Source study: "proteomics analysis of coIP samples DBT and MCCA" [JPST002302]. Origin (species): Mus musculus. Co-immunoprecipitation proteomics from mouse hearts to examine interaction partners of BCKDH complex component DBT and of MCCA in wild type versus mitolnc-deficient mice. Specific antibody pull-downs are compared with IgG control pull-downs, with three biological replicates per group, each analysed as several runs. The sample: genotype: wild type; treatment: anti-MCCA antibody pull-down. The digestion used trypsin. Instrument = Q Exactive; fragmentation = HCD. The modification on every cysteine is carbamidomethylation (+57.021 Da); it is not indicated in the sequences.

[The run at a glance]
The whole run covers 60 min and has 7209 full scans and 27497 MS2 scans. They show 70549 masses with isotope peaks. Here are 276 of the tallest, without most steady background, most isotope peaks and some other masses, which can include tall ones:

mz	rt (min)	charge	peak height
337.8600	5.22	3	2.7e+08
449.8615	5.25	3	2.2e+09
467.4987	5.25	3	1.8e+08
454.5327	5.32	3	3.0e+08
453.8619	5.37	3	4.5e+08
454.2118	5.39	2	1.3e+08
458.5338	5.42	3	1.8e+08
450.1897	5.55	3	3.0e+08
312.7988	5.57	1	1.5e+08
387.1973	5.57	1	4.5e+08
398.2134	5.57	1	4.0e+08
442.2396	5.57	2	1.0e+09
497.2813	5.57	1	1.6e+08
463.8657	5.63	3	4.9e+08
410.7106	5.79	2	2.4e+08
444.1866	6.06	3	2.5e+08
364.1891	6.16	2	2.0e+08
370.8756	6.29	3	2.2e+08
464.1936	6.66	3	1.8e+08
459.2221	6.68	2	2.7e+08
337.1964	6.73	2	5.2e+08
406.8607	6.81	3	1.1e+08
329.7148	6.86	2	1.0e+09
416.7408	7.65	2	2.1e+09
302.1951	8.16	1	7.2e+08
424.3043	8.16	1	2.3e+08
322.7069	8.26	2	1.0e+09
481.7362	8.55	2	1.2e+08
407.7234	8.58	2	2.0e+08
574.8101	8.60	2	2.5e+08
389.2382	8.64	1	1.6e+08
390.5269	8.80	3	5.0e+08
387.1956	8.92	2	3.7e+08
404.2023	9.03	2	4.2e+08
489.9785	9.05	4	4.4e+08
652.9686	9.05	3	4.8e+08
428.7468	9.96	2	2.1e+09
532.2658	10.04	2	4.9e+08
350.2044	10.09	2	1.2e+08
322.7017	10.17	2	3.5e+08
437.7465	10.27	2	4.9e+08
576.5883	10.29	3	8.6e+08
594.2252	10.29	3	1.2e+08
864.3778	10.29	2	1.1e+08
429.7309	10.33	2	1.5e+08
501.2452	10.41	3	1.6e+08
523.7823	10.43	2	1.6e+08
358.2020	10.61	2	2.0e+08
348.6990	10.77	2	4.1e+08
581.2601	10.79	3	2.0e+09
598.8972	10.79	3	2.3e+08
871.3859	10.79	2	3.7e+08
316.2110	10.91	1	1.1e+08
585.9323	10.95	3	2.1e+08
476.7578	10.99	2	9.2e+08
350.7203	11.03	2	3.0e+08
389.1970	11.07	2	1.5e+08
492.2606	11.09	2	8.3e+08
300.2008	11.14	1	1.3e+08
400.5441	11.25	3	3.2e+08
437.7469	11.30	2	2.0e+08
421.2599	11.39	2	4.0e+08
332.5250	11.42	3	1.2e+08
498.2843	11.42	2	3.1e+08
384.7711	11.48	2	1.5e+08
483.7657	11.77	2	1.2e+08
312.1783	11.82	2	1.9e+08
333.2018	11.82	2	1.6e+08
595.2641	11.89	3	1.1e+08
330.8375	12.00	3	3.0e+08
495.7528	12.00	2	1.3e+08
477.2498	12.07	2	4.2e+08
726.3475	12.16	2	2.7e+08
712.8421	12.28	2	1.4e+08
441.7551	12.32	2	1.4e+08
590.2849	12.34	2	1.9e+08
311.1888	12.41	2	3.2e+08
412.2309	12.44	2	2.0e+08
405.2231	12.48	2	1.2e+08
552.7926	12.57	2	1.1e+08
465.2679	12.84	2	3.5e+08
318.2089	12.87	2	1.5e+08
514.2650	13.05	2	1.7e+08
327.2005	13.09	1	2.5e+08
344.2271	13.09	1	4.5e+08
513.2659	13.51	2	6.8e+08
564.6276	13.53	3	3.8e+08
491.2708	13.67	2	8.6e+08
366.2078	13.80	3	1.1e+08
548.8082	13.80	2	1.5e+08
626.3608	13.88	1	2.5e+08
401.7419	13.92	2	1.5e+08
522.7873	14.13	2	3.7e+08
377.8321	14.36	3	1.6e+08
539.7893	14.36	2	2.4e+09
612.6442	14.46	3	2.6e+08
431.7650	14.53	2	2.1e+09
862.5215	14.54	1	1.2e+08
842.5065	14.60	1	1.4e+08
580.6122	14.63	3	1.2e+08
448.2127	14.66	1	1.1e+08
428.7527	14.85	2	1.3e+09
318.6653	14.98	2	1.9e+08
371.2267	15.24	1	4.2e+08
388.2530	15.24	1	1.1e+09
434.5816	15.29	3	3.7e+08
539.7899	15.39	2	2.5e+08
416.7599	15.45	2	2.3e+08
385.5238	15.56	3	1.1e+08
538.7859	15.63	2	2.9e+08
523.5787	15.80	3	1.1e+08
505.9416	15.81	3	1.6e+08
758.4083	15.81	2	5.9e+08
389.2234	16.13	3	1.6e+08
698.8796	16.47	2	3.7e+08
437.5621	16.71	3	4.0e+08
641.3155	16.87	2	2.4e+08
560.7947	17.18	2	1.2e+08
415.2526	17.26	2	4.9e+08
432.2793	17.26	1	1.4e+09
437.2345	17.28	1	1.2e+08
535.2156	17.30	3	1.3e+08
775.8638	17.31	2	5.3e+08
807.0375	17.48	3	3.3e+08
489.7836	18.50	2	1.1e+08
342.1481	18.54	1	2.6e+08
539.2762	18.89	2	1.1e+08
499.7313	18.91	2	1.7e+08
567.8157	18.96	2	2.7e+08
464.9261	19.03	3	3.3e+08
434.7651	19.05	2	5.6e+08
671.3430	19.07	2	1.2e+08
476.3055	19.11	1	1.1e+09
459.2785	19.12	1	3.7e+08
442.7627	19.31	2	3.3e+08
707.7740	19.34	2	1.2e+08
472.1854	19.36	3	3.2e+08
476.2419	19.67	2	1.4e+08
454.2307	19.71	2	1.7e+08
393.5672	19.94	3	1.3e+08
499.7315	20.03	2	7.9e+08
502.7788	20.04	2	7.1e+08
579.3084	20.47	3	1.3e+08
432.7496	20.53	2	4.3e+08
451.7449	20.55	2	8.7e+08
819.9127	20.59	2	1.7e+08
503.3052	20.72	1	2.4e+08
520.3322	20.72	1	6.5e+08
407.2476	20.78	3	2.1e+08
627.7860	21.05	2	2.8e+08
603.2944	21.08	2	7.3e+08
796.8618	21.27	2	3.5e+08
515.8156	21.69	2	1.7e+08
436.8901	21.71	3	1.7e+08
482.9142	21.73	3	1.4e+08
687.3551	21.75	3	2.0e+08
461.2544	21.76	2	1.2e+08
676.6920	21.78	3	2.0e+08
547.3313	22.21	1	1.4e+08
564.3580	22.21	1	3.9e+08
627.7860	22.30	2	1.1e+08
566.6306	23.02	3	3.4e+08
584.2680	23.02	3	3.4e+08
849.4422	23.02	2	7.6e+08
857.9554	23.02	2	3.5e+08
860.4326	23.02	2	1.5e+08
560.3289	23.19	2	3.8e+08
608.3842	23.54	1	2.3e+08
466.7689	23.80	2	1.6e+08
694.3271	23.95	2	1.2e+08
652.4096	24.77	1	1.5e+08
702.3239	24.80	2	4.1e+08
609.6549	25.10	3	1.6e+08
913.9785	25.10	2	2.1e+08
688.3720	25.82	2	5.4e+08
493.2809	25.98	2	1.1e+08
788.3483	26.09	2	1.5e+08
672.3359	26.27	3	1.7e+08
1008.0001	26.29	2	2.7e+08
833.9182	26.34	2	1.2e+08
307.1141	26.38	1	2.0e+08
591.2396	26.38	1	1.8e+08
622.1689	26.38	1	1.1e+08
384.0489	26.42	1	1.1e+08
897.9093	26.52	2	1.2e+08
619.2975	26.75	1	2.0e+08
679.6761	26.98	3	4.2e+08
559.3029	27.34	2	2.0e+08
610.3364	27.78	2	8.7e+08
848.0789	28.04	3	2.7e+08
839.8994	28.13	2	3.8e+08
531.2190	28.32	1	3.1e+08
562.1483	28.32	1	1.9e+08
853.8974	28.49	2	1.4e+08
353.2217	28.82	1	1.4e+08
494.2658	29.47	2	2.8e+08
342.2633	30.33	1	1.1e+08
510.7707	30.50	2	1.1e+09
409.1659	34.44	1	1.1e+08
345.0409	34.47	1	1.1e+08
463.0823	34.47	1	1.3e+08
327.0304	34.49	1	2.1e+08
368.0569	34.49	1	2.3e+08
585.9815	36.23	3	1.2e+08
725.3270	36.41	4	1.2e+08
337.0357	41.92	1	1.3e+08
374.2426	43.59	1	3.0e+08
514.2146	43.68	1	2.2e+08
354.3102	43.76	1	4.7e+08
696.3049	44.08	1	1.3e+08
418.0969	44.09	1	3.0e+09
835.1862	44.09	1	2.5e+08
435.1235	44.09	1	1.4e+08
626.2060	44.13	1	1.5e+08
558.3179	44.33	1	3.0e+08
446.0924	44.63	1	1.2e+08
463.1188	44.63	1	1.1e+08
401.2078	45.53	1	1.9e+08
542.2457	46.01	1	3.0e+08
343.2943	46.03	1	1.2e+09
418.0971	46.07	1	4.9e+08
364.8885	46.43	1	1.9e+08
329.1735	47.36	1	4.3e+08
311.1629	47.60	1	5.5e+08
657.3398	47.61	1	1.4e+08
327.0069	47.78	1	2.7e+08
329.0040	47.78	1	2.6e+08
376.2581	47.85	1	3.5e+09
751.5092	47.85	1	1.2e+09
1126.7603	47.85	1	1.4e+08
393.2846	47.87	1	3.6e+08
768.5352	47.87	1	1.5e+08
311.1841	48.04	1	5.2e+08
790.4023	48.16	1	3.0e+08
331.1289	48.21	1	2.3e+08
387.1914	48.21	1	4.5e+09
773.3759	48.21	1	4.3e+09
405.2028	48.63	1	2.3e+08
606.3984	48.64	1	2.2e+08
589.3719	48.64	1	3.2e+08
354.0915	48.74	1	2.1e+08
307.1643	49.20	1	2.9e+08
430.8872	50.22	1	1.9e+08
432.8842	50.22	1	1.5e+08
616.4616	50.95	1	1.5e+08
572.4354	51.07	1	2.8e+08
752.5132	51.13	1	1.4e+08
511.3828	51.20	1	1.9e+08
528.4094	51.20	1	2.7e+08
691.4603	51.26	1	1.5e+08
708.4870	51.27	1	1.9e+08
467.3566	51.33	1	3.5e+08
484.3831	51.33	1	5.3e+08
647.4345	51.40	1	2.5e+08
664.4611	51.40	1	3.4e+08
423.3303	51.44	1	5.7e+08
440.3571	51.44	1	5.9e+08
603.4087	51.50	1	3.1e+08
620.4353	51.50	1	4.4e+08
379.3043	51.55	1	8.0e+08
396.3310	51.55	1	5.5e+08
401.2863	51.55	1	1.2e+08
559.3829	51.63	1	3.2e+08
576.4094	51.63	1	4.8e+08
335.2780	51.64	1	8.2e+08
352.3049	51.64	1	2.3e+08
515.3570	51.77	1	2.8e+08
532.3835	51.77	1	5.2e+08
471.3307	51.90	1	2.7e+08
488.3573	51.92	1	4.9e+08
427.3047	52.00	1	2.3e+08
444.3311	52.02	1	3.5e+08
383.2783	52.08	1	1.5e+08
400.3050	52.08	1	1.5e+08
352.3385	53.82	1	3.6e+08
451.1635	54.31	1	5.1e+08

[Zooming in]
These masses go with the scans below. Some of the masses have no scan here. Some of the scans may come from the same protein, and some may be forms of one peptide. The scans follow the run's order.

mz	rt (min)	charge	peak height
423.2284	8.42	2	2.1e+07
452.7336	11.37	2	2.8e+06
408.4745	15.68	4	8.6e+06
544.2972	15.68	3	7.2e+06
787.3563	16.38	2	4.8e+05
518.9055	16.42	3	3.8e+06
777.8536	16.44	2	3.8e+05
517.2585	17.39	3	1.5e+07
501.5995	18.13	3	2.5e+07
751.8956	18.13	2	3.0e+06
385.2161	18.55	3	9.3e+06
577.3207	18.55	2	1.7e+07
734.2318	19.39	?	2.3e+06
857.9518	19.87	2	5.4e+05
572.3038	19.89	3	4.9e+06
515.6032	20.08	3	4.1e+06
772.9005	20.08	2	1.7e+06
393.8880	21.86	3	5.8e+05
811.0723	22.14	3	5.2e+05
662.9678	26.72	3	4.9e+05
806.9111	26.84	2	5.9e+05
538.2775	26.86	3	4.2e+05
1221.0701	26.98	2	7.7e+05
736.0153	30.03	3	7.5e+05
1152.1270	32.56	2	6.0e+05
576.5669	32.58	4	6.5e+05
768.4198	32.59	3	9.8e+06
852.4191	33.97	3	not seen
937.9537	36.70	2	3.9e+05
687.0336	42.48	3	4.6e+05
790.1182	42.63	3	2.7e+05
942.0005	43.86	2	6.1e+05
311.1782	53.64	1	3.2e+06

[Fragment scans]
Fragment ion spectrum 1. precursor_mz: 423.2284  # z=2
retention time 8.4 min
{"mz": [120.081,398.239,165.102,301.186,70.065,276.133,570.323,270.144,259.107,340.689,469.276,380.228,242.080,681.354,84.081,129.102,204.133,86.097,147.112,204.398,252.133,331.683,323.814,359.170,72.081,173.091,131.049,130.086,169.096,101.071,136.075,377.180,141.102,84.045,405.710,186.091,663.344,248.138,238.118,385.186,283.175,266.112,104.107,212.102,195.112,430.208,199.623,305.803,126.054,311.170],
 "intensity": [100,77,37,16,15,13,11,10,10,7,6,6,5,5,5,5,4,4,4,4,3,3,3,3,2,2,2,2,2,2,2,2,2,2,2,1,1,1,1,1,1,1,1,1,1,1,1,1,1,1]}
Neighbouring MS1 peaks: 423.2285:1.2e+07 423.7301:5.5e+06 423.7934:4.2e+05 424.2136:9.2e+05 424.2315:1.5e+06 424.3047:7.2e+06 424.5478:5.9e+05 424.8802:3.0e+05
What each peak is: 147.112 y1 +K | 204.133 y2 +G | 301.186 y3 +P | 398.239 y4 +P | 199.623 y4²⁺ | 469.276 y5 +A | 570.323 y6 +T | 276.133 b2 +FQ | 377.180 b3 +T | 129.102 y1-H2O | 130.086 y1-NH3 | 283.175 y3-H2O | 380.228 y4-H2O | 681.354 y7-NH3 | 340.689 y7-H2O²⁺ | 259.107 b2-NH3 | 359.170 b3-H2O | 430.208 b4-H2O | 248.138 a2 | 141.102 internal AP-CO | 169.096 internal AP | 173.091 internal TA | 195.112 internal PP | 252.133 internal PPG | 270.144 internal TAP | 70.065 P immonium | 84.045 Q-NH3 immonium | 84.081 K-NH3 immonium | 101.071 Q immonium | 120.081 F immonium
Interpretation: FQTAPPGK, probability 99%

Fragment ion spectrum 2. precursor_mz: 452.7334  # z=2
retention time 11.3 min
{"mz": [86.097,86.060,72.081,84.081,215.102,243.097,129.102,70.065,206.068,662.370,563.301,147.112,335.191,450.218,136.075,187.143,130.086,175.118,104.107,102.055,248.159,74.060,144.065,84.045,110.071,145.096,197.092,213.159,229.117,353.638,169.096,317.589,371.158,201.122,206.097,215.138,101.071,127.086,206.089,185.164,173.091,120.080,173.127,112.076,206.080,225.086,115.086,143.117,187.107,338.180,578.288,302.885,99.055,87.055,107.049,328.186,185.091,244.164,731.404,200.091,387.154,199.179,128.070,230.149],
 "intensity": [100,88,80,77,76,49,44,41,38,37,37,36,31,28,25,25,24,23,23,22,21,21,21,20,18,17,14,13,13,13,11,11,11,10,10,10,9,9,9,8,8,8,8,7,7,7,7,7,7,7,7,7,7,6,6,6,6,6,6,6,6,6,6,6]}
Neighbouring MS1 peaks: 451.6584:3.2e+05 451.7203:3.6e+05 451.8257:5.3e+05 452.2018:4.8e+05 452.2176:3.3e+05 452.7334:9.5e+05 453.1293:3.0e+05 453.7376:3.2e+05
What each peak is: 147.112 y1 +K | 248.159 y2 +T | 335.191 y3 +S | 450.218 y4 +D | 563.301 y5 +L | 662.370 y6 +V | 243.097 b2 +(+42.01)-AE | 129.102 y1-H2O | 130.086 y1-NH3 | 230.149 y2-H2O | 225.086 b2-H2O | 86.060 a1 | 215.102 a2 | 185.164 internal VL-CO | 201.122 internal EV-CO | 213.159 internal VL | 229.117 internal EV | 328.186 internal VLD | 72.081 V immonium | 74.060 T immonium | 84.045 E-H2O immonium | 84.081 K-NH3 immonium | 86.097 L/I immonium | 102.055 E immonium
Interpretation: (+42.01)-AEVLDSTK, probability 85%

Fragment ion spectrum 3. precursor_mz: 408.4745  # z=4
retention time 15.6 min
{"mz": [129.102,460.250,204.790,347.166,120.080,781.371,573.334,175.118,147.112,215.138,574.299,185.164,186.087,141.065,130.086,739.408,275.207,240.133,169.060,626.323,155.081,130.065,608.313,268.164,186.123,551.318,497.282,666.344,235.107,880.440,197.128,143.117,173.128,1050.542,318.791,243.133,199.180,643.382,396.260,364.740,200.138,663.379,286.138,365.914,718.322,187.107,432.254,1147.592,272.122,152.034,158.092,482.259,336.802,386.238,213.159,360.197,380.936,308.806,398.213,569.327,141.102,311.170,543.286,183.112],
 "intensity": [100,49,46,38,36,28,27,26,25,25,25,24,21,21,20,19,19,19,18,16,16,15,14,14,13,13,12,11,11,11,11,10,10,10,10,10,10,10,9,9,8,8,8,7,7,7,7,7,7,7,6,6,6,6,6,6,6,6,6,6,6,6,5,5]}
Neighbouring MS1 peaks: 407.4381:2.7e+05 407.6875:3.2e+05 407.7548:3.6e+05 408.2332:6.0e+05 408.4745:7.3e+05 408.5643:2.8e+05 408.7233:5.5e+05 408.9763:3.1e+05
What each peak is: 147.112 y1 +K | 275.207 y2 +K | 551.318 y4 +FE | 666.344 y5 +D | 781.371 y6 +D | 880.440 y7 +V | 1050.542 y9 +GL | 1147.592 y10 +P | 574.299 y10²⁺ | 186.087 b2 +AN | 129.102 y1-H2O | 130.086 y1-NH3 | 386.238 y3-H2O | 169.060 b2-NH3 | 311.170 b7-NH3²⁺ | 158.092 a2 | 268.164 internal PGL | 396.260 internal VAKP | 482.259 internal PGLVD | 120.080 F immonium
Interpretation: ANVAKPGLVDDFEKK, probability 99%

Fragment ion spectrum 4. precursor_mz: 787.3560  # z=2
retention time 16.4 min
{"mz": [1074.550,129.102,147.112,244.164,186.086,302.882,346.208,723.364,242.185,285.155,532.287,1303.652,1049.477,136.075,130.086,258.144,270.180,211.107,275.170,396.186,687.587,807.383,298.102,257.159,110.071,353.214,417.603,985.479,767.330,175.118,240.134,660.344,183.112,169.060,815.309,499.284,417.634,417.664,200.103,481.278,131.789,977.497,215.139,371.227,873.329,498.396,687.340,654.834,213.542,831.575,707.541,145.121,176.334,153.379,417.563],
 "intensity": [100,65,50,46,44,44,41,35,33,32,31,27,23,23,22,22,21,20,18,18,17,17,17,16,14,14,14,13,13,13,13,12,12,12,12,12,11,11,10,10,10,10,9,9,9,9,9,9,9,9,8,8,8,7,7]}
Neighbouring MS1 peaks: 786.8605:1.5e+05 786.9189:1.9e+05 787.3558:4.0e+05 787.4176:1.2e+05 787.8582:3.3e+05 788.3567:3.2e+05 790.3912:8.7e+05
What each peak is: 147.112 y1 +K | 275.170 y2 +Q | 346.208 y3 +A | 532.287 y4 +W | 660.344 y5 +Q | 807.383 y6 +M(+15.99) | 1049.477 y8 +NQ | 211.107 b2 +(-17.03)-QV | 396.186 b4 +GQ | 767.330 b7 +ENQ | 129.102 y1-H2O | 130.086 y1-NH3 | 257.159 y2-H2O | 258.144 y2-NH3 | 985.479 y8-CH4SO | 183.112 a2 | 240.134 a3 | 285.155 internal VGQ
Interpretation: (-17.03)-QVGQENQM(+15.99)QWAQK, probability 99%

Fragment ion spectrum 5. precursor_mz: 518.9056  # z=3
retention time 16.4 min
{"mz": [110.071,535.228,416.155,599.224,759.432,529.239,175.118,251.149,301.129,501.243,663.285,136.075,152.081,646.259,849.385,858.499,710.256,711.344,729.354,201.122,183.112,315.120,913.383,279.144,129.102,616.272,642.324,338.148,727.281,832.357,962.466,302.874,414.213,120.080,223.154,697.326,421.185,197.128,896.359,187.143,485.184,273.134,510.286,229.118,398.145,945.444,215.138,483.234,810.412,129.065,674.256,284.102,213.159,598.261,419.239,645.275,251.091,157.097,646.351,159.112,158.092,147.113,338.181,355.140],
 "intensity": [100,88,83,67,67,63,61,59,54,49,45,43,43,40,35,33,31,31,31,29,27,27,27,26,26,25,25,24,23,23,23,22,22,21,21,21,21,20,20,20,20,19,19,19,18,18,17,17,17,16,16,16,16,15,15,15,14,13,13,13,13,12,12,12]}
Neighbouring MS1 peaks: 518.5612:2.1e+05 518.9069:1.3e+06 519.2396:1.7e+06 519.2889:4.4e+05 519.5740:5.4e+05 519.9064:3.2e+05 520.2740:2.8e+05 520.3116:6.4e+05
What each peak is: 175.118 y1 +R | 338.148 y2 +M(+31.99) | 485.184 y3 +M(+15.99) | 599.224 y4 +N | 727.281 y5 +Q | 913.383 y7 +SV | 229.118 b2 +LD | 529.239 b4 +YH | 642.324 b5 +I | 729.354 b6 +S | 158.092 y1-NH3 | 421.185 y3-CH4SO | 535.228 y4-CH4SO | 663.285 y5-CH4SO | 710.256 y5-NH3 | 849.385 y7-CH4SO | 896.359 y7-NH3 | 962.466 y8-CH4SO | 711.344 b6-H2O | 810.412 b7-H2O | 201.122 a2 | 501.243 a4 | 338.181 internal HIS | 414.213 internal YHI | 416.155 internal DYH | 110.071 H immonium | 136.075 Y immonium
Interpretation: LDYHISVQNM(+15.99)M(+31.99)R, probability 90%

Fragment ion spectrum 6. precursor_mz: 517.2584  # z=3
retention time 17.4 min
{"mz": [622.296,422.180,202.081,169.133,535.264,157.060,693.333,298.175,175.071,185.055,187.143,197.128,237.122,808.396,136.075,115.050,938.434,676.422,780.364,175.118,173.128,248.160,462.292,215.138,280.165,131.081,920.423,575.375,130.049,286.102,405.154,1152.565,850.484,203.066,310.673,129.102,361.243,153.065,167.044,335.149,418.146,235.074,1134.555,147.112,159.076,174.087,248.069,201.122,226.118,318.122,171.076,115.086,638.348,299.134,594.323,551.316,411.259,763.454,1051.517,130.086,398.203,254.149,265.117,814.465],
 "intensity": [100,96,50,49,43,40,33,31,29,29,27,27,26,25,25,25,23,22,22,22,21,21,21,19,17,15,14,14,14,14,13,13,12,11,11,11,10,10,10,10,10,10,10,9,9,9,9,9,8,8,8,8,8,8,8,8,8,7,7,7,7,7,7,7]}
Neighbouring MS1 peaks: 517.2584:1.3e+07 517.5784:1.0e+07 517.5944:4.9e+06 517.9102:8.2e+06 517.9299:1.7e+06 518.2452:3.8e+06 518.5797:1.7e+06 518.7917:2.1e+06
What each peak is: 175.118 y1 +R | 335.149 y2 +C | 422.180 y3 +S | 535.264 y4 +I | 622.296 y5 +S | 693.333 y6 +A | 780.364 y7 +S | 938.434 y9 +GT | 1051.517 y10 +L | 1152.565 y11 +T | 202.081 b2 +SN | 299.134 b3 +P | 398.203 b4 +V | 318.122 y2-NH3 | 405.154 y3-NH3 | 920.423 y9-H2O | 1134.555 y11-H2O | 185.055 b2-NH3 | 594.323 b6-H2O | 174.087 a2 | 131.081 internal GT-CO | 159.076 internal GT | 169.133 internal PV-CO | 173.128 internal VT-CO | 187.143 internal TL-CO | 197.128 internal PV | 201.122 internal VT | 215.138 internal TL | 248.069 internal SC | 280.165 internal PVT-H2O | 298.175 internal PVT | 411.259 internal PVTL
Interpretation: SNPVTLGTSASISCR, probability 99%

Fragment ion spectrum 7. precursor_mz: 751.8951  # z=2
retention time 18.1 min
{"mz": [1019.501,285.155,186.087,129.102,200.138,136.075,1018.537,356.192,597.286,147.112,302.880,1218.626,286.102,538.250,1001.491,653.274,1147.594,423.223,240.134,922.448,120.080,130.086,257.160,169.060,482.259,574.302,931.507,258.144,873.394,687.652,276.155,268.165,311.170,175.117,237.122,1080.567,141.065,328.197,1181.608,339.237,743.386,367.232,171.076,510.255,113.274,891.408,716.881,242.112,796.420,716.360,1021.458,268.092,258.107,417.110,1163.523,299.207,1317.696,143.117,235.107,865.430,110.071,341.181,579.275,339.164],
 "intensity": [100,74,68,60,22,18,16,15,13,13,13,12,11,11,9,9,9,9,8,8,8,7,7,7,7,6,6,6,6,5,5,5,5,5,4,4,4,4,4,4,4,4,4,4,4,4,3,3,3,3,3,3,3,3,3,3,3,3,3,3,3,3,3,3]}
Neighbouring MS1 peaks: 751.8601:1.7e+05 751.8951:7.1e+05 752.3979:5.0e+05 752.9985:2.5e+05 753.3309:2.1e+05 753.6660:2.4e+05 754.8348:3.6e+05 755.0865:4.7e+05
Relative to scan 3, this peptide measures about 128.09 Da lighter. The peaks in common include scan 3's b2 and y1. Shifted by that mass: scan 3's y4 to 423.223 (y3 here), y5 to 538.250 (y4 here), y6 to 653.274 (y5 here), y9 to 922.448 (y8 here), y10 to 1019.501 (y9 here).
What each peak is: 147.112 y1 +K | 276.155 y2 +E | 423.223 y3 +F | 538.250 y4 +D | 653.274 y5 +D | 865.430 y7 +LV | 922.448 y8 +G | 1019.501 y9 +P | 510.255 y9²⁺ | 1147.594 y10 +K | 574.302 y10²⁺ | 1218.626 y11 +A | 1317.696 y12 +V | 186.087 b2 +AN | 285.155 b3 +V | 356.192 b4 +A | 1080.567 b11 | 129.102 y1-H2O | 130.086 y1-NH3 | 258.144 y2-H2O | 1001.491 y9-H2O | 169.060 b2-NH3 | 339.164 b4-NH3 | 311.170 b7-NH3²⁺ | 257.160 a3 | 328.197 a4 | 743.386 precursor-NH3²⁺ | 200.138 internal AK | 268.165 internal PGL | 299.207 internal VAK | 367.232 internal PGLV | 482.259 internal PGLVD | 597.286 internal PGLVDD | 120.080 F immonium
Interpretation: ANVAKPGLVDDFEK, probability 99%

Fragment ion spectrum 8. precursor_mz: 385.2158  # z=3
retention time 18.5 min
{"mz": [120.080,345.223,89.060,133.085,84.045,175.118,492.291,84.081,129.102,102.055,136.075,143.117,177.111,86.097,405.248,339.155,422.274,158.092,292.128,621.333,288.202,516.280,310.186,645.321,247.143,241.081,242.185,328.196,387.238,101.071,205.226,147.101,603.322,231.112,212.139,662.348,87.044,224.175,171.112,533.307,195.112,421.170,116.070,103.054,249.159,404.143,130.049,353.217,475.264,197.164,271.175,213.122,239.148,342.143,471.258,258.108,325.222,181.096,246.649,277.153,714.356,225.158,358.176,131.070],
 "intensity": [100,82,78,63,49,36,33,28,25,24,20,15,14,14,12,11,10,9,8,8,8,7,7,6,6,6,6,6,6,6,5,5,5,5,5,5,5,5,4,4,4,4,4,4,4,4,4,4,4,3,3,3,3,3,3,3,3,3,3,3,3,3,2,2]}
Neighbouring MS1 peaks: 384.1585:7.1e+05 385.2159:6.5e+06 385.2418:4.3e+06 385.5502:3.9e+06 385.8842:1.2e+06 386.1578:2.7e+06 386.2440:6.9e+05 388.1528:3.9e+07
What each peak is: 175.118 y1 +R | 288.202 y2 +I | 345.223 y3 +G | 492.291 y4 +F | 246.649 y4²⁺ | 621.333 y5 +E | 242.185 b2 +KL | 405.248 b3 +Y | 533.307 b4 +Q | 662.348 b5 +E | 158.092 y1-NH3 | 271.175 y2-NH3 | 328.196 y3-NH3 | 475.264 y4-NH3 | 603.322 y5-H2O | 224.175 b2-H2O | 225.158 b2-NH3 | 387.238 b3-H2O | 516.280 b4-NH3 | 645.321 b5-NH3 | 143.117 internal GI-CO | 171.112 internal GI | 249.159 internal LY-CO | 258.108 internal QE | 277.153 internal LY | 292.128 internal YQ | 421.170 internal YQE | 84.045 E-H2O immonium | 84.081 K-NH3 immonium | 86.097 L/I immonium | 101.071 Q immonium | 102.055 E immonium | 120.080 F immonium | 136.075 Y immonium
Interpretation: KLYQEFGIR, probability 99%

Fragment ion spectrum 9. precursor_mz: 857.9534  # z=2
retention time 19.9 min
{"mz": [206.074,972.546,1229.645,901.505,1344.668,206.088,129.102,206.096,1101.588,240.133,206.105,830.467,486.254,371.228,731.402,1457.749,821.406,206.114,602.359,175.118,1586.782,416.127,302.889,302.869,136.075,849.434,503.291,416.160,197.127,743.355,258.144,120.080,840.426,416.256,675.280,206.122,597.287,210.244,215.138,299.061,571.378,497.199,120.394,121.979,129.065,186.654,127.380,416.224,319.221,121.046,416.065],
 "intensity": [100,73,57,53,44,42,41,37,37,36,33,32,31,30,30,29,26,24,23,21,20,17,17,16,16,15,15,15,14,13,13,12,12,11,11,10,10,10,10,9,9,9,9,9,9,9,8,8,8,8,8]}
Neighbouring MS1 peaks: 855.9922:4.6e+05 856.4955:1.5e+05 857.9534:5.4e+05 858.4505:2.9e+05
What each peak is: 175.118 y1 +R | 416.256 y3 +QL | 503.291 y4 +S | 602.359 y5 +V | 731.402 y6 +E | 830.467 y7 +V | 901.505 y8 +A | 972.546 y9 +A | 1101.588 y10 +E | 1229.645 y11 +Q | 1344.668 y12 +D | 1457.749 y13 +I | 1586.782 y14 +E | 258.144 b2 +KE | 371.228 b3 +I | 486.254 b4 +D | 743.355 b6 +QE | 240.133 b2-H2O | 597.287 b5-NH3 | 849.434 precursor-NH3²⁺
Interpretation: KEIDQEAAVEVSQLR, probability 99%

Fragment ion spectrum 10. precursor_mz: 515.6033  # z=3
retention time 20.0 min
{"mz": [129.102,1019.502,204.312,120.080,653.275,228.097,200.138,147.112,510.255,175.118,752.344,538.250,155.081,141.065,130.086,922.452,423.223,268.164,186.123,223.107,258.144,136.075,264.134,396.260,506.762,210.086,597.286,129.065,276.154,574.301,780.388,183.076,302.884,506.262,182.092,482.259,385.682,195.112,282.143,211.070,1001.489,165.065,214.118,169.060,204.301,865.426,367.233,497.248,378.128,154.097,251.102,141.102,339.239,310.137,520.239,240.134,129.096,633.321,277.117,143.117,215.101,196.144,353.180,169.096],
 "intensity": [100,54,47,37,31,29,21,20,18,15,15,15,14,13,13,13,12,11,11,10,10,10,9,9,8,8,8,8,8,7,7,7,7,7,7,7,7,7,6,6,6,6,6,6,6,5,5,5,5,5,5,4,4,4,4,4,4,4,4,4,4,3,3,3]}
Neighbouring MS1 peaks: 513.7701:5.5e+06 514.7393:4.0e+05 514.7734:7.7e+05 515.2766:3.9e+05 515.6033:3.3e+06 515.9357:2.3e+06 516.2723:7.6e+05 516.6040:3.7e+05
Against scan 7, the neutral mass is about 42.01 Da heavier. The peaks in common include scan 7's y3, y4, y5, y7, y8, y9, y9²⁺ and y10²⁺. Shifted by that mass: that scan's b2 to 228.097.
What each peak is: 147.112 y1 +K | 276.154 y2 +E | 423.223 y3 +F | 538.250 y4 +D | 653.275 y5 +D | 752.344 y6 +V | 865.426 y7 +L | 922.452 y8 +G | 1019.502 y9 +P | 510.255 y9²⁺ | 574.301 y10²⁺ +K | 228.097 b2 +(+42.01)-AN | 129.102 y1-H2O | 130.086 y1-NH3 | 258.144 y2-H2O | 520.239 y4-H2O | 1001.489 y9-H2O | 210.086 b2-H2O | 211.070 b2-NH3 | 310.137 b3-NH3 | 155.081 internal PG | 186.123 internal NV-CO | 200.138 internal AK | 214.118 internal NV | 215.101 internal VD | 268.164 internal PGL | 277.117 internal FE | 367.233 internal PGLV | 378.128 internal DDF | 396.260 internal VAKP | 482.259 internal PGLVD | 597.286 internal PGLVDD | 120.080 F immonium
Interpretation: (+42.01)-ANVAKPGLVDDFEK, probability 99%

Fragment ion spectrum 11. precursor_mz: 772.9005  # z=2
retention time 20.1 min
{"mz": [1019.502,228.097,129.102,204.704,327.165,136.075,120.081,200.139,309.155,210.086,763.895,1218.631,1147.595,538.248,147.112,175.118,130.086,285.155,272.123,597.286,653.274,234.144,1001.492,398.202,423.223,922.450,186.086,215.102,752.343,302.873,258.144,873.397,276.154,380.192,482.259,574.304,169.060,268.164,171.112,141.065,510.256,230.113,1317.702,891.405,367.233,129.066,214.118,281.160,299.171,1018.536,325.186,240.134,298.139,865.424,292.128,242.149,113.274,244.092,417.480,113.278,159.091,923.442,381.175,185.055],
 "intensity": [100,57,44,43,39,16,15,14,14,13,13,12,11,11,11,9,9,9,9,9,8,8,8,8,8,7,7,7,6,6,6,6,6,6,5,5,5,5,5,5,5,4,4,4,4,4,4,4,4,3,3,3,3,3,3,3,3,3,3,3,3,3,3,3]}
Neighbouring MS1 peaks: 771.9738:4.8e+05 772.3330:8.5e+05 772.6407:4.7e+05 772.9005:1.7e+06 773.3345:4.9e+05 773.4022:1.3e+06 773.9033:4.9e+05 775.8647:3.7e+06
Same neutral mass as scan 10, in a different charge state and at about the same time. The peaks in common include that scan's y4, y5, y6, y7, y8, y9, y9²⁺ and y10²⁺.
What each peak is: 147.112 y1 +K | 276.154 y2 +E | 423.223 y3 +F | 538.248 y4 +D | 653.274 y5 +D | 752.343 y6 +V | 865.424 y7 +L | 922.450 y8 +G | 1019.502 y9 +P | 510.256 y9²⁺ | 1147.595 y10 +K | 574.304 y10²⁺ | 1218.631 y11 +A | 1317.702 y12 +V | 228.097 b2 +(+42.01)-AN | 327.165 b3 +V | 398.202 b4 +A | 129.102 y1-H2O | 130.086 y1-NH3 | 258.144 y2-H2O | 1001.492 y9-H2O | 210.086 b2-H2O | 309.155 b3-H2O | 380.192 b4-H2O | 381.175 b4-NH3 | 299.171 a3 | 763.895 precursor-H2O²⁺ | 171.112 internal VA | 200.139 internal AK | 214.118 internal NV | 215.102 internal VD | 268.164 internal PGL | 285.155 internal NVA | 367.233 internal PGLV | 482.259 internal PGLVD | 597.286 internal PGLVDD | 120.081 F immonium
Interpretation: (+42.01)-ANVAKPGLVDDFEK, probability 99%

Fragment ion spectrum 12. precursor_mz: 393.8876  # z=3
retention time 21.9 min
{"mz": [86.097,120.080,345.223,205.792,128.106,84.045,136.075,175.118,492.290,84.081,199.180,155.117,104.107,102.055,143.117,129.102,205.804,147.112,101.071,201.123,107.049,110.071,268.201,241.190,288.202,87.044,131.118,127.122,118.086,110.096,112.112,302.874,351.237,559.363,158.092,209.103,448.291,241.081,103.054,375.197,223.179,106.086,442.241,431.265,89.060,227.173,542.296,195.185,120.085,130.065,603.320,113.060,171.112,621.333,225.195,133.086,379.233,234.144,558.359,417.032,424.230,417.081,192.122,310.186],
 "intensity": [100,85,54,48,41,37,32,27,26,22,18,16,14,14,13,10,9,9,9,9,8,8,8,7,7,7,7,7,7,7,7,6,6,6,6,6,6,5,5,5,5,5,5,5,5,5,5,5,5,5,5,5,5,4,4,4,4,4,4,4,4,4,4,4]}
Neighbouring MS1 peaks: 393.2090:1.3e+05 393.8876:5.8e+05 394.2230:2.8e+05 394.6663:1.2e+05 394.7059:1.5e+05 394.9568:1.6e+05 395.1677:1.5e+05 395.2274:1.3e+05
Against scan 8, this peptide measures about 26.02 Da heavier. Shared peaks include scan 8's y1, y2, y3, y4 and y5. Moved by the same mass: scan 8's b2 to 268.201, b3 to 431.265.
What each peak is: 175.118 y1 +R | 288.202 y2 +I | 345.223 y3 +G | 492.290 y4 +F | 621.333 y5 +E | 375.197 y6²⁺ +Q | 155.117 b1 +(+26.02)-K | 268.201 b2 +L | 431.265 b3 +Y | 158.092 y1-NH3 | 603.320 y5-H2O | 542.296 b4-NH3 | 127.122 a1 | 143.117 internal GI-CO | 171.112 internal GI | 84.045 E-H2O immonium | 84.081 K-NH3 immonium | 86.097 L/I immonium | 101.071 Q immonium | 102.055 E immonium | 120.080 F immonium | 136.075 Y immonium
Interpretation: (+26.02)-KLYQEFGIR, probability 80%

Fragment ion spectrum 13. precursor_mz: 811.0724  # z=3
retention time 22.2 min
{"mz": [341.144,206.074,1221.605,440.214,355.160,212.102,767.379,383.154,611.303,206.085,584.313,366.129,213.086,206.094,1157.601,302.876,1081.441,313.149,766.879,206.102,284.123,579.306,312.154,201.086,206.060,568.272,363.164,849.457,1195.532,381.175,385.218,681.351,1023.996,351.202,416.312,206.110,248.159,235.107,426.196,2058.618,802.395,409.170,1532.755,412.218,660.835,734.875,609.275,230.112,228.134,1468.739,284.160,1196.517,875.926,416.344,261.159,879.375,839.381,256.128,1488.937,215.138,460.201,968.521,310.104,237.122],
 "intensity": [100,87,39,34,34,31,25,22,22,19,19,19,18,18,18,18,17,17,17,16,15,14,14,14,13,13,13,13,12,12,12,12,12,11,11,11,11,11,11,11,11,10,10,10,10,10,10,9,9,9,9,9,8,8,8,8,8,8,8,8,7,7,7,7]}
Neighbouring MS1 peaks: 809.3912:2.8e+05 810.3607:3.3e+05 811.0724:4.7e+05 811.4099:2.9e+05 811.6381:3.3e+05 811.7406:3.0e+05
What each peak is: 248.159 y2 +TK | 385.218 y3 +H | 849.457 y7 | 1221.605 y10 +PQM(+15.99) | 611.303 y10²⁺ | 660.835 y11²⁺ +V | 1532.755 y13 +PD | 766.879 y13²⁺ | 802.395 y14²⁺ +A | 875.926 y15²⁺ +F | 212.102 b3 +(+26.02)-GGA | 341.144 b4 +E | 440.214 b5 +V | 568.272 b6 +Q | 681.351 b7 +I | 1023.996 b19²⁺ | 1157.601 y10-CH4SO | 579.306 y10-CH4SO²⁺ | 1468.739 y13-CH4SO | 734.875 y13-CH4SO²⁺ | 313.149 a4 | 412.218 a5 | 284.123 internal APD | 312.154 internal PDV | 609.275 internal PQM(+15.99)HV | 767.379 y13²⁺ iso1
Interpretation: (+26.02)-GGAEVQIFAPDVPQM(+15.99)HVIDHTK, probability 80% / (+26.02)-GGAEVQIFAPDVP(+15.99)QMHVIDHTK, probability 5%
The site of the modification is ambiguous.

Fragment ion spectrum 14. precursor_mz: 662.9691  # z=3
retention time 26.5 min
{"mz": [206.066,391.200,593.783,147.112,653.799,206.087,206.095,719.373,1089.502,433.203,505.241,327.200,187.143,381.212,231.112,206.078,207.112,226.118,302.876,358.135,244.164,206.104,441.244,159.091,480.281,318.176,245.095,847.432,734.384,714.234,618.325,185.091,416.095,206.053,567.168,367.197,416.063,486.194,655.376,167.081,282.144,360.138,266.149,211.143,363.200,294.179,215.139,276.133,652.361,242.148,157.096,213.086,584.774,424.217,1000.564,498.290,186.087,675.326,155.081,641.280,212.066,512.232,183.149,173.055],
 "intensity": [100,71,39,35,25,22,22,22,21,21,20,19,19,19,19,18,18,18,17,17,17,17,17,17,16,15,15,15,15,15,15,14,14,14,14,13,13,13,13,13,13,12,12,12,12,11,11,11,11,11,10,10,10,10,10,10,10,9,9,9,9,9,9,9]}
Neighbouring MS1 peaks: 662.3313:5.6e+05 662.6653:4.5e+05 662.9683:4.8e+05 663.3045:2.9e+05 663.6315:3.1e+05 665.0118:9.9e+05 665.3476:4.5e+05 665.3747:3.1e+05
What each peak is: 147.112 y1 +K | 391.200 y3 +PM(+15.99) | 505.241 y4 +N | 618.325 y5 +L | 719.373 y6 +T | 847.432 y7 +Q | 424.217 y7²⁺ | 173.055 b2 +DG | 358.135 b4 +GQ | 486.194 b5 +Q | 327.200 y3-CH4SO | 441.244 y4-CH4SO | 655.376 y6-CH4SO | 212.066 b3-H2O | 360.138 internal TEE
Interpretation: DGGQQFTEEFQTLNPM(+15.99)K at M+1, probability 90% / DGGQQFTEEFQTLNP(+15.99)MK at M+1, probability 10%
The site of the modification is ambiguous.

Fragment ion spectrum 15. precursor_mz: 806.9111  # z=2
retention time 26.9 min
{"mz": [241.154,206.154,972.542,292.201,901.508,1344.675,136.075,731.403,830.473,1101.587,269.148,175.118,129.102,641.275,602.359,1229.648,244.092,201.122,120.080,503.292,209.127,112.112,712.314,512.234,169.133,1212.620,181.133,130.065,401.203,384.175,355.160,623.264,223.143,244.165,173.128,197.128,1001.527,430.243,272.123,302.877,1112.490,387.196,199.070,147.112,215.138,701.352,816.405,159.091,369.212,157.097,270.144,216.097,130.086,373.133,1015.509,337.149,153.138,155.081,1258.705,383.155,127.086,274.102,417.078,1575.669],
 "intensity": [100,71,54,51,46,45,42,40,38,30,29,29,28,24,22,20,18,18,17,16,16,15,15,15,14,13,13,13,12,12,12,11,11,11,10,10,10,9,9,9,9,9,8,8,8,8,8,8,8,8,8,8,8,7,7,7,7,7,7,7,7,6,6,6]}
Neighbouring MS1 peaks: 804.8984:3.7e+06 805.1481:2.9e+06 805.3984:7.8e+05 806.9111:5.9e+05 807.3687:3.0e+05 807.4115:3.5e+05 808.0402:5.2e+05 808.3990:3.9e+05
Compared with scan 9, the neutral mass is about 102.08 Da lighter. Shared peaks include that scan's y5, y6, y7, y8, y9, y10, y11 and y12. Moved by the same mass: scan 9's b3 to 269.148 (b2 here), b4 to 384.175 (b3 here), b6 to 641.275 (b5 here).
What each peak is: 175.118 y1 +R | 503.292 y4 +SQL | 602.359 y5 +V | 731.403 y6 +E | 830.473 y7 +V | 901.508 y8 +A | 972.542 y9 +A | 1101.587 y10 +E | 1229.648 y11 +Q | 1344.675 y12 +D | 269.148 b2 +(+26.02)-EI | 384.175 b3 +D | 512.234 b4 +Q | 641.275 b5 +E | 712.314 b6 +A | 1212.620 y11-NH3 | 623.264 b5-H2O | 241.154 a2 | 216.097 internal SQ | 244.092 internal DQ | 272.123 internal EAA | 373.133 internal DQE
Interpretation: (+26.02)-EIDQEAAVEVSQLR, probability 90%

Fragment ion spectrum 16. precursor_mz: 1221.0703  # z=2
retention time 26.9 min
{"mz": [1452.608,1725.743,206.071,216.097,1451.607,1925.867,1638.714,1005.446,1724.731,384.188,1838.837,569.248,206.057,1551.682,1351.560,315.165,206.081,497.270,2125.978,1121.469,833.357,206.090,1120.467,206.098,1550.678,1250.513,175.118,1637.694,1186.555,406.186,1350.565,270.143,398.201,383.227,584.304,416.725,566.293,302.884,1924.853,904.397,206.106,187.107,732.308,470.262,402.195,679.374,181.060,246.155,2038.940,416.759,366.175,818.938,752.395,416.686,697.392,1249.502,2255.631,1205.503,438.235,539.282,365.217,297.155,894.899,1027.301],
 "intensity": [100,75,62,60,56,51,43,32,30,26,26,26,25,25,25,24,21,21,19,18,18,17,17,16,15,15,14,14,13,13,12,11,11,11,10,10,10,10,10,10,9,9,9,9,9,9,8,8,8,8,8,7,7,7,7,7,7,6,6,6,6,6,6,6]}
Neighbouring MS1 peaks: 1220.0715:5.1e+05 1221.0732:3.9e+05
What each peak is: 175.118 y1 +R | 246.155 y2 +A | 406.186 y3 +C | 569.248 y4 +Y | 732.308 y5 +Y | 833.357 y6 +T | 904.397 y7 +A | 1005.446 y8 +T | 1120.467 y9 +D | 1249.502 y10 +E | 1350.565 y11 +T | 1451.607 y12 +T | 1550.678 y13 +V | 1637.694 y14 +S | 1724.731 y15 +S | 1121.469 y9 iso1 | 1551.682 y13 iso1
Interpretation: QFSLKLSSVTTEDTATYYCAR, probability 90%

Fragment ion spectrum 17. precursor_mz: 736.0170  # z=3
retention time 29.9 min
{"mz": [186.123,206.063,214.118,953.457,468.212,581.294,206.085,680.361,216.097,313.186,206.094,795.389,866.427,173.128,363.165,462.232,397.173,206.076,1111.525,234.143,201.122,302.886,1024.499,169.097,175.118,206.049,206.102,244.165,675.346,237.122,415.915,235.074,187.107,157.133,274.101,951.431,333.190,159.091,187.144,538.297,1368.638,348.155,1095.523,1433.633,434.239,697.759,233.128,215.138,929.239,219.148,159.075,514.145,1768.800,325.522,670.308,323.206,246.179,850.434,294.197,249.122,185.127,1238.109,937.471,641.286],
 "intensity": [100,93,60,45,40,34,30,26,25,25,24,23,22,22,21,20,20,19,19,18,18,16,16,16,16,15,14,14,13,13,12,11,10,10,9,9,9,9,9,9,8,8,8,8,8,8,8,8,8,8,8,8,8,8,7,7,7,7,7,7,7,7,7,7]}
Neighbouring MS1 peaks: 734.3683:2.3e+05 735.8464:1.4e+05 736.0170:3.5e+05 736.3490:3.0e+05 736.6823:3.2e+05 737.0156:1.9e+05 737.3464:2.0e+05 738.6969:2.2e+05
What each peak is: 234.143 y2 +SK | 397.173 y3 +M(+31.99) | 468.212 y4 +A | 581.294 y5 +L | 680.361 y6 +V | 795.389 y7 +D | 866.427 y8 +A | 953.457 y9 +S | 1024.499 y10 +A | 1111.525 y11 +S | 214.118 b2 +NV | 313.186 b3 +V | 675.346 b6 +SQF | 186.123 a2 | 157.133 internal LA-CO | 159.075 internal SA | 169.097 internal VS-H2O | 185.127 internal LA | 187.107 internal VS | 216.097 internal SQ | 235.074 internal SM(+15.99) | 274.101 internal SAD | 348.155 internal LAM(+31.99) | 363.165 internal SQF | 462.232 internal VSQF
Interpretation: NVVSQFVSSM(+15.99)SASADVLAM(+31.99)SK, probability 90%

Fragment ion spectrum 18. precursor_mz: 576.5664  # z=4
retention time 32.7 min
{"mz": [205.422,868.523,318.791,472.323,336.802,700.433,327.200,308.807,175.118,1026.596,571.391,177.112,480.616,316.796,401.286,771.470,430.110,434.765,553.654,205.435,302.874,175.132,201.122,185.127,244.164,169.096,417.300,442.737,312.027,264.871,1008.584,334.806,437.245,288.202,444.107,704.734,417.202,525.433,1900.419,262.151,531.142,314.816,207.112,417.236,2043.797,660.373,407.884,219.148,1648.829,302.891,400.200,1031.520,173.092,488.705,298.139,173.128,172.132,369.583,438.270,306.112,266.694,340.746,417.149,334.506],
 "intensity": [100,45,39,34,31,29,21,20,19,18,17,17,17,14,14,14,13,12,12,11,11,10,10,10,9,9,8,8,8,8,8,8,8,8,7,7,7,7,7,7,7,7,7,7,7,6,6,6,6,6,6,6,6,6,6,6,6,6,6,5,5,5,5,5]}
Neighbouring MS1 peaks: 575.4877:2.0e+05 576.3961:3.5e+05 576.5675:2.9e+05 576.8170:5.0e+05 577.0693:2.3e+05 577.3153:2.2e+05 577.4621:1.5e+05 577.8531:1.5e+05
What each peak is: 175.118 y1 +R | 288.202 y2 +I | 401.286 y3 +L | 472.323 y4 +A | 571.391 y5 +V | 700.433 y6 +E | 771.470 y7 +A | 868.523 y8 +P | 434.765 y8²⁺ | 1026.596 y10 +GT | 185.127 b2 +AL | 1031.520 b12 | 1008.584 y10-H2O | 438.270 b5-CH4SO | 298.139 internal PAE | 306.112 internal GM(+15.99)T
Interpretation: ALIGM(+15.99)TAGATGAFVGTPAEVALIR, probability 90%

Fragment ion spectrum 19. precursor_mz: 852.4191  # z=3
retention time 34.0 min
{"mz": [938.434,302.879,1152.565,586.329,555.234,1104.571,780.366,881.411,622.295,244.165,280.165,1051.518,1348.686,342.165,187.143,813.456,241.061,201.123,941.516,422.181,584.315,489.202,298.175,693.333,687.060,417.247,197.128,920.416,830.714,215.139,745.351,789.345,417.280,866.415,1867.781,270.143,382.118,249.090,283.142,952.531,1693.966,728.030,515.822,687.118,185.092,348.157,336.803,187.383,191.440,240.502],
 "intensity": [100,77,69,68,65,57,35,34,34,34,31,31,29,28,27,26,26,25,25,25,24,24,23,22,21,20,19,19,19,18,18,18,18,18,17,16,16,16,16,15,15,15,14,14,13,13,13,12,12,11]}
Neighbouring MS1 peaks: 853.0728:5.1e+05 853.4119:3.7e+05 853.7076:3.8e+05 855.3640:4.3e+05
Compared with scan 6, this peptide measures about 1005.48 Da heavier. The peaks in common include scan 6's y3, y5, y6, y7, y9, y10 and y11.
What each peak is: 422.181 y3 +SCR | 622.295 y5 +SI | 693.333 y6 +A | 780.366 y7 +S | 881.411 y8 +T | 938.434 y9 +G | 1051.518 y10 +L | 1152.565 y11 +T | 1348.686 y13 +PV | 920.416 y9-H2O | 201.123 a2 | 280.165 internal PVT-H2O | 298.175 internal PVT
Interpretation: DIVMTQAVFSN(+0.98)PVTLGTSASISCR, probability 60% / DIVMTQ(+0.98)AVFSNPVTLGTSASISCR, probability 25%

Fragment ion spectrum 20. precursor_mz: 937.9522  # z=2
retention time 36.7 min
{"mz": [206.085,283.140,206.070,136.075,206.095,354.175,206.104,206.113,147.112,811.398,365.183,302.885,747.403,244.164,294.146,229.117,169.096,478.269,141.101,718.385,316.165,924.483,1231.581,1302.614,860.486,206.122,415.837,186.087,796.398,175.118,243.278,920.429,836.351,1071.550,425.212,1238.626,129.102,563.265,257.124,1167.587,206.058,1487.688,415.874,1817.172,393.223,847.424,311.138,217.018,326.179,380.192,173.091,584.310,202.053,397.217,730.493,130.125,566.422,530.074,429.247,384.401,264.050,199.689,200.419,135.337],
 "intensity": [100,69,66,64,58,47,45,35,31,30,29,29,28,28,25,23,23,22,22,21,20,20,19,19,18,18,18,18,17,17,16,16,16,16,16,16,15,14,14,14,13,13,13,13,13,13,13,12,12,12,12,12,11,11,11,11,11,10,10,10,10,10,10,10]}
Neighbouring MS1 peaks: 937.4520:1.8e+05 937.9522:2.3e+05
What each peak is: 147.112 y1 +K | 294.146 y2 +M(+15.99) | 365.183 y3 +A | 478.269 y4 +I | 811.398 y7 +GFE | 924.483 y8 +L | 1071.550 y9 +F | 1231.581 y10 +C | 1302.614 y11 +A | 1487.688 y13 +NA | 316.165 b3 +AFP | 129.102 y1-H2O | 747.403 y7-CH4SO | 860.486 y8-CH4SO | 1167.587 y10-CH4SO | 1238.626 y11-CH4SO
Interpretation: AFPANAACFLGFEIAM(+15.99)K at M+1, probability 98%

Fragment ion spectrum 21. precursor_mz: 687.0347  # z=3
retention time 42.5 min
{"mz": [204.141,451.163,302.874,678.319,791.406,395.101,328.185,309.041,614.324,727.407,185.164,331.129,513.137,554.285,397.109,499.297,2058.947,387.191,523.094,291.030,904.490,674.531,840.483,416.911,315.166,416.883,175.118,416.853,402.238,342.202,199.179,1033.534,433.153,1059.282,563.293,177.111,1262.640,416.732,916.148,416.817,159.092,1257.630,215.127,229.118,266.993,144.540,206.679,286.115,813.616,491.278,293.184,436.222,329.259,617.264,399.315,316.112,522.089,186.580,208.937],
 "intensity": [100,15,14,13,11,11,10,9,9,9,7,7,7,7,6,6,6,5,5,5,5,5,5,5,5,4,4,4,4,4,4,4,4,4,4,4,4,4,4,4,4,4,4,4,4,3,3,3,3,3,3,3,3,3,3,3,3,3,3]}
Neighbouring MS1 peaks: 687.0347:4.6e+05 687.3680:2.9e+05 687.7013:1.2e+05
What each peak is: 175.118 y1 +R | 563.293 y4 +LM(+15.99)Q | 678.319 y5 +D | 791.406 y6 +L | 904.490 y7 +L | 1033.534 y8 +E | 1262.640 y10 +TQ | 328.185 b3 +LVD | 499.297 y4-CH4SO | 614.324 y5-CH4SO | 727.407 y6-CH4SO | 185.164 a2 | 159.092 W immonium
Interpretation: LVDLLGWTQELLDLM(+15.99)QR, probability 98%

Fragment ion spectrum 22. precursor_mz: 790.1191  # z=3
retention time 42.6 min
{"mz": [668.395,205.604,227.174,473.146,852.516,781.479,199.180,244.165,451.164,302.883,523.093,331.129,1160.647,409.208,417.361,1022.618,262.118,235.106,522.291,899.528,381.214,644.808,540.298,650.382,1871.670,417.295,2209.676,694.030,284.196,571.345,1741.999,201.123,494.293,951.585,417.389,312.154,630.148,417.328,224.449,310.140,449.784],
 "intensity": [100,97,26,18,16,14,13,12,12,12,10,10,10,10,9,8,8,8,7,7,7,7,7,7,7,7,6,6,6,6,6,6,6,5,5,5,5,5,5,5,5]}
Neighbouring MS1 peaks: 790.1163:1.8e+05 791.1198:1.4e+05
What each peak is: 571.345 y5 | 668.395 y6 +P | 781.479 y7 +I | 852.516 y8 +A | 951.585 y9 +V | 1022.618 y10 +A | 227.174 b2 +IL | 899.528 b10 | 1160.647 b12 +FN | 650.382 y6-H2O | 199.180 a2 | 262.118 internal GGF | 284.196 internal LVA | 310.140 internal PPD | 312.154 internal PDV | 409.208 internal PPDV | 522.291 internal PPDVL
Interpretation: ILVAGGFAGIFNWAVAIPPDVLK, probability 90%

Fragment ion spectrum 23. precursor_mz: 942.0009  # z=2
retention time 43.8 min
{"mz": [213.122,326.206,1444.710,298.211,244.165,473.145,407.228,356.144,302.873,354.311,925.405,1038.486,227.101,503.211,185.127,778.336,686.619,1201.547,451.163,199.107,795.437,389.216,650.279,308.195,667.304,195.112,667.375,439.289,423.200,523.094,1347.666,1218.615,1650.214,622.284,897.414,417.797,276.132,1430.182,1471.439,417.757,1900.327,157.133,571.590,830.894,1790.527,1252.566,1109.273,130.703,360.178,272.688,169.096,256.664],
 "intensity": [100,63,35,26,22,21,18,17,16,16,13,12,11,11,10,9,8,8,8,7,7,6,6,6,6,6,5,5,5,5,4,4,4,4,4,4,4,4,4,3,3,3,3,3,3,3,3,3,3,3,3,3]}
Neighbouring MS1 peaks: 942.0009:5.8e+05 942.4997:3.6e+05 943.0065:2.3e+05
What each peak is: 244.165 y2 +PK | 407.228 y3 +Y | 667.375 y5 +FL | 795.437 y6 +Q | 1218.615 y9 +EFF | 1347.666 y10 +E | 1444.710 y11 +P | 213.122 b2 +(+42.01)-LG | 326.206 b3 +L | 439.289 b4 +I | 389.216 y3-H2O | 195.112 b2-H2O | 308.195 b3-H2O | 185.127 a2 | 298.211 a3 | 199.107 internal PE-CO | 227.101 internal PE | 276.132 internal FQ | 356.144 internal PEE | 423.200 internal FFQ | 503.211 internal PEEF | 650.279 internal PEEFF | 778.336 internal PEEFFQ
Interpretation: (+42.01)-LGLIPEEFFQFLYPK, probability 85%

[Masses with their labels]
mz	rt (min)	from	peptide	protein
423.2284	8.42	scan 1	FQTAPPGK	Slc25a20
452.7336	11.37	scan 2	(+42.01)-AEVLDSTK	Uqcrfs1
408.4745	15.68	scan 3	ANVAKPGLVDDFEKK	Atp5pd
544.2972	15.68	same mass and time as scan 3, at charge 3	ANVAKPGLVDDFEKK	Atp5pd
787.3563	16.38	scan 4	(-17.03)-QVGQENQM(+15.99)QWAQK	Gstz1
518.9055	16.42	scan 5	LDYHISVQNM(+15.99)M(+31.99)R	Atp5pb
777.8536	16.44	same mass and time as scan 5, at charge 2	LDYHISVQNM(+15.99)M(+31.99)R	Atp5pb
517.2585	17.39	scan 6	SNPVTLGTSASISCR	Ig kappa chain V-II region 17S29.1 (P03976)
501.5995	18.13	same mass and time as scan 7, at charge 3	ANVAKPGLVDDFEK	Atp5pd
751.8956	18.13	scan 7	ANVAKPGLVDDFEK	Atp5pd
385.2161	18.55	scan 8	KLYQEFGIR	Slc25a20
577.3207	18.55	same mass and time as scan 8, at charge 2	KLYQEFGIR	Slc25a20
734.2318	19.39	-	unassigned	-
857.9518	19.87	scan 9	KEIDQEAAVEVSQLR	Uqcrfs1
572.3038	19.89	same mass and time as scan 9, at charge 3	KEIDQEAAVEVSQLR	Uqcrfs1
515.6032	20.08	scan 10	(+42.01)-ANVAKPGLVDDFEK	Atp5pd
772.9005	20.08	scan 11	(+42.01)-ANVAKPGLVDDFEK	Atp5pd
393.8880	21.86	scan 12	(+26.02)-KLYQEFGIR (uncertain)	Slc25a20, if the peptide is right
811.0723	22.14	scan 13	(+26.02)-GGAEVQIFAPDVPQM(+15.99)HVIDHTK (site uncertain)	Gatd3
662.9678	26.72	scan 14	DGGQQFTEEFQTLNPM(+15.99)K at M+1 (site uncertain)	Gstz1
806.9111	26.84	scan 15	(+26.02)-EIDQEAAVEVSQLR	Uqcrfs1
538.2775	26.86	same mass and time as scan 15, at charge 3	(+26.02)-EIDQEAAVEVSQLR	Uqcrfs1
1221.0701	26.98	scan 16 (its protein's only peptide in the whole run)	QFSLKLSSVTTEDTATYYCAR	Ighv3-3 (rests on one peptide)
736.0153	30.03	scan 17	NVVSQFVSSM(+15.99)SASADVLAM(+31.99)SK	Uqcrfs1
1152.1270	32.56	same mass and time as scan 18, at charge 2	ALIGM(+15.99)TAGATGAFVGTPAEVALIR	Slc25a11
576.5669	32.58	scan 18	ALIGM(+15.99)TAGATGAFVGTPAEVALIR	Slc25a11
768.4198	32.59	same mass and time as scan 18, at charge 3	ALIGM(+15.99)TAGATGAFVGTPAEVALIR	Slc25a11
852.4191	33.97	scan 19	DIVMTQAVFSN(+0.98)PVTLGTSASISCR (uncertain)	Ig kappa chain V-II region 17S29.1 (P03976)
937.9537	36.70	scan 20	AFPANAACFLGFEIAM(+15.99)K at M+1	Slc25a20
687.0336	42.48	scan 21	LVDLLGWTQELLDLM(+15.99)QR	Sirt3
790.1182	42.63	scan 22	ILVAGGFAGIFNWAVAIPPDVLK	Slc25a20
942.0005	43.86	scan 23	(+42.01)-LGLIPEEFFQFLYPK	Atp5pb
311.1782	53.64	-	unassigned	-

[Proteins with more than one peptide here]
- Scans 1, 8, 20 and 22: 4 peptides of Mitochondrial carnitine/acylcarnitine carrier protein (Slc25a20, Q9Z2Z6). These scans cover residues 158-166, 212-234, 237-244 and 276-292 of its 301 residues. Scan 12 may belong here too.
- Scans 2, 9, 15 and 17: 4 peptides of Cytochrome b-c1 complex subunit Rieske, mitochondrial (Uqcrfs1, Q9CR68). These scans cover residues 94-101, 131-151 and 182-196 of its 274 residues.
- Scans 3, 7, 10 and 11: 2 peptides of ATP synthase peripheral stalk subunit d, mitochondrial (Atp5pd, Q9DCX2). These scans cover residues 59-73 of its 161 residues.
- Scans 4 and 14: 2 peptides of Maleylacetoacetate isomerase (Gstz1, Q9WVL0). These scans cover residues 41-57 and 121-133 of its 216 residues.
- Scans 5 and 23: 2 peptides of ATP synthase peripheral stalk subunit b, mitochondrial (Atp5pb, Q9CQQ7). These scans cover residues 56-70 and 197-208 of its 256 residues.
- Scans 6 and 19: 2 peptides of Ig kappa chain V-II region 17S29.1 (P03976). These scans cover residues 1-24 of its 113 residues.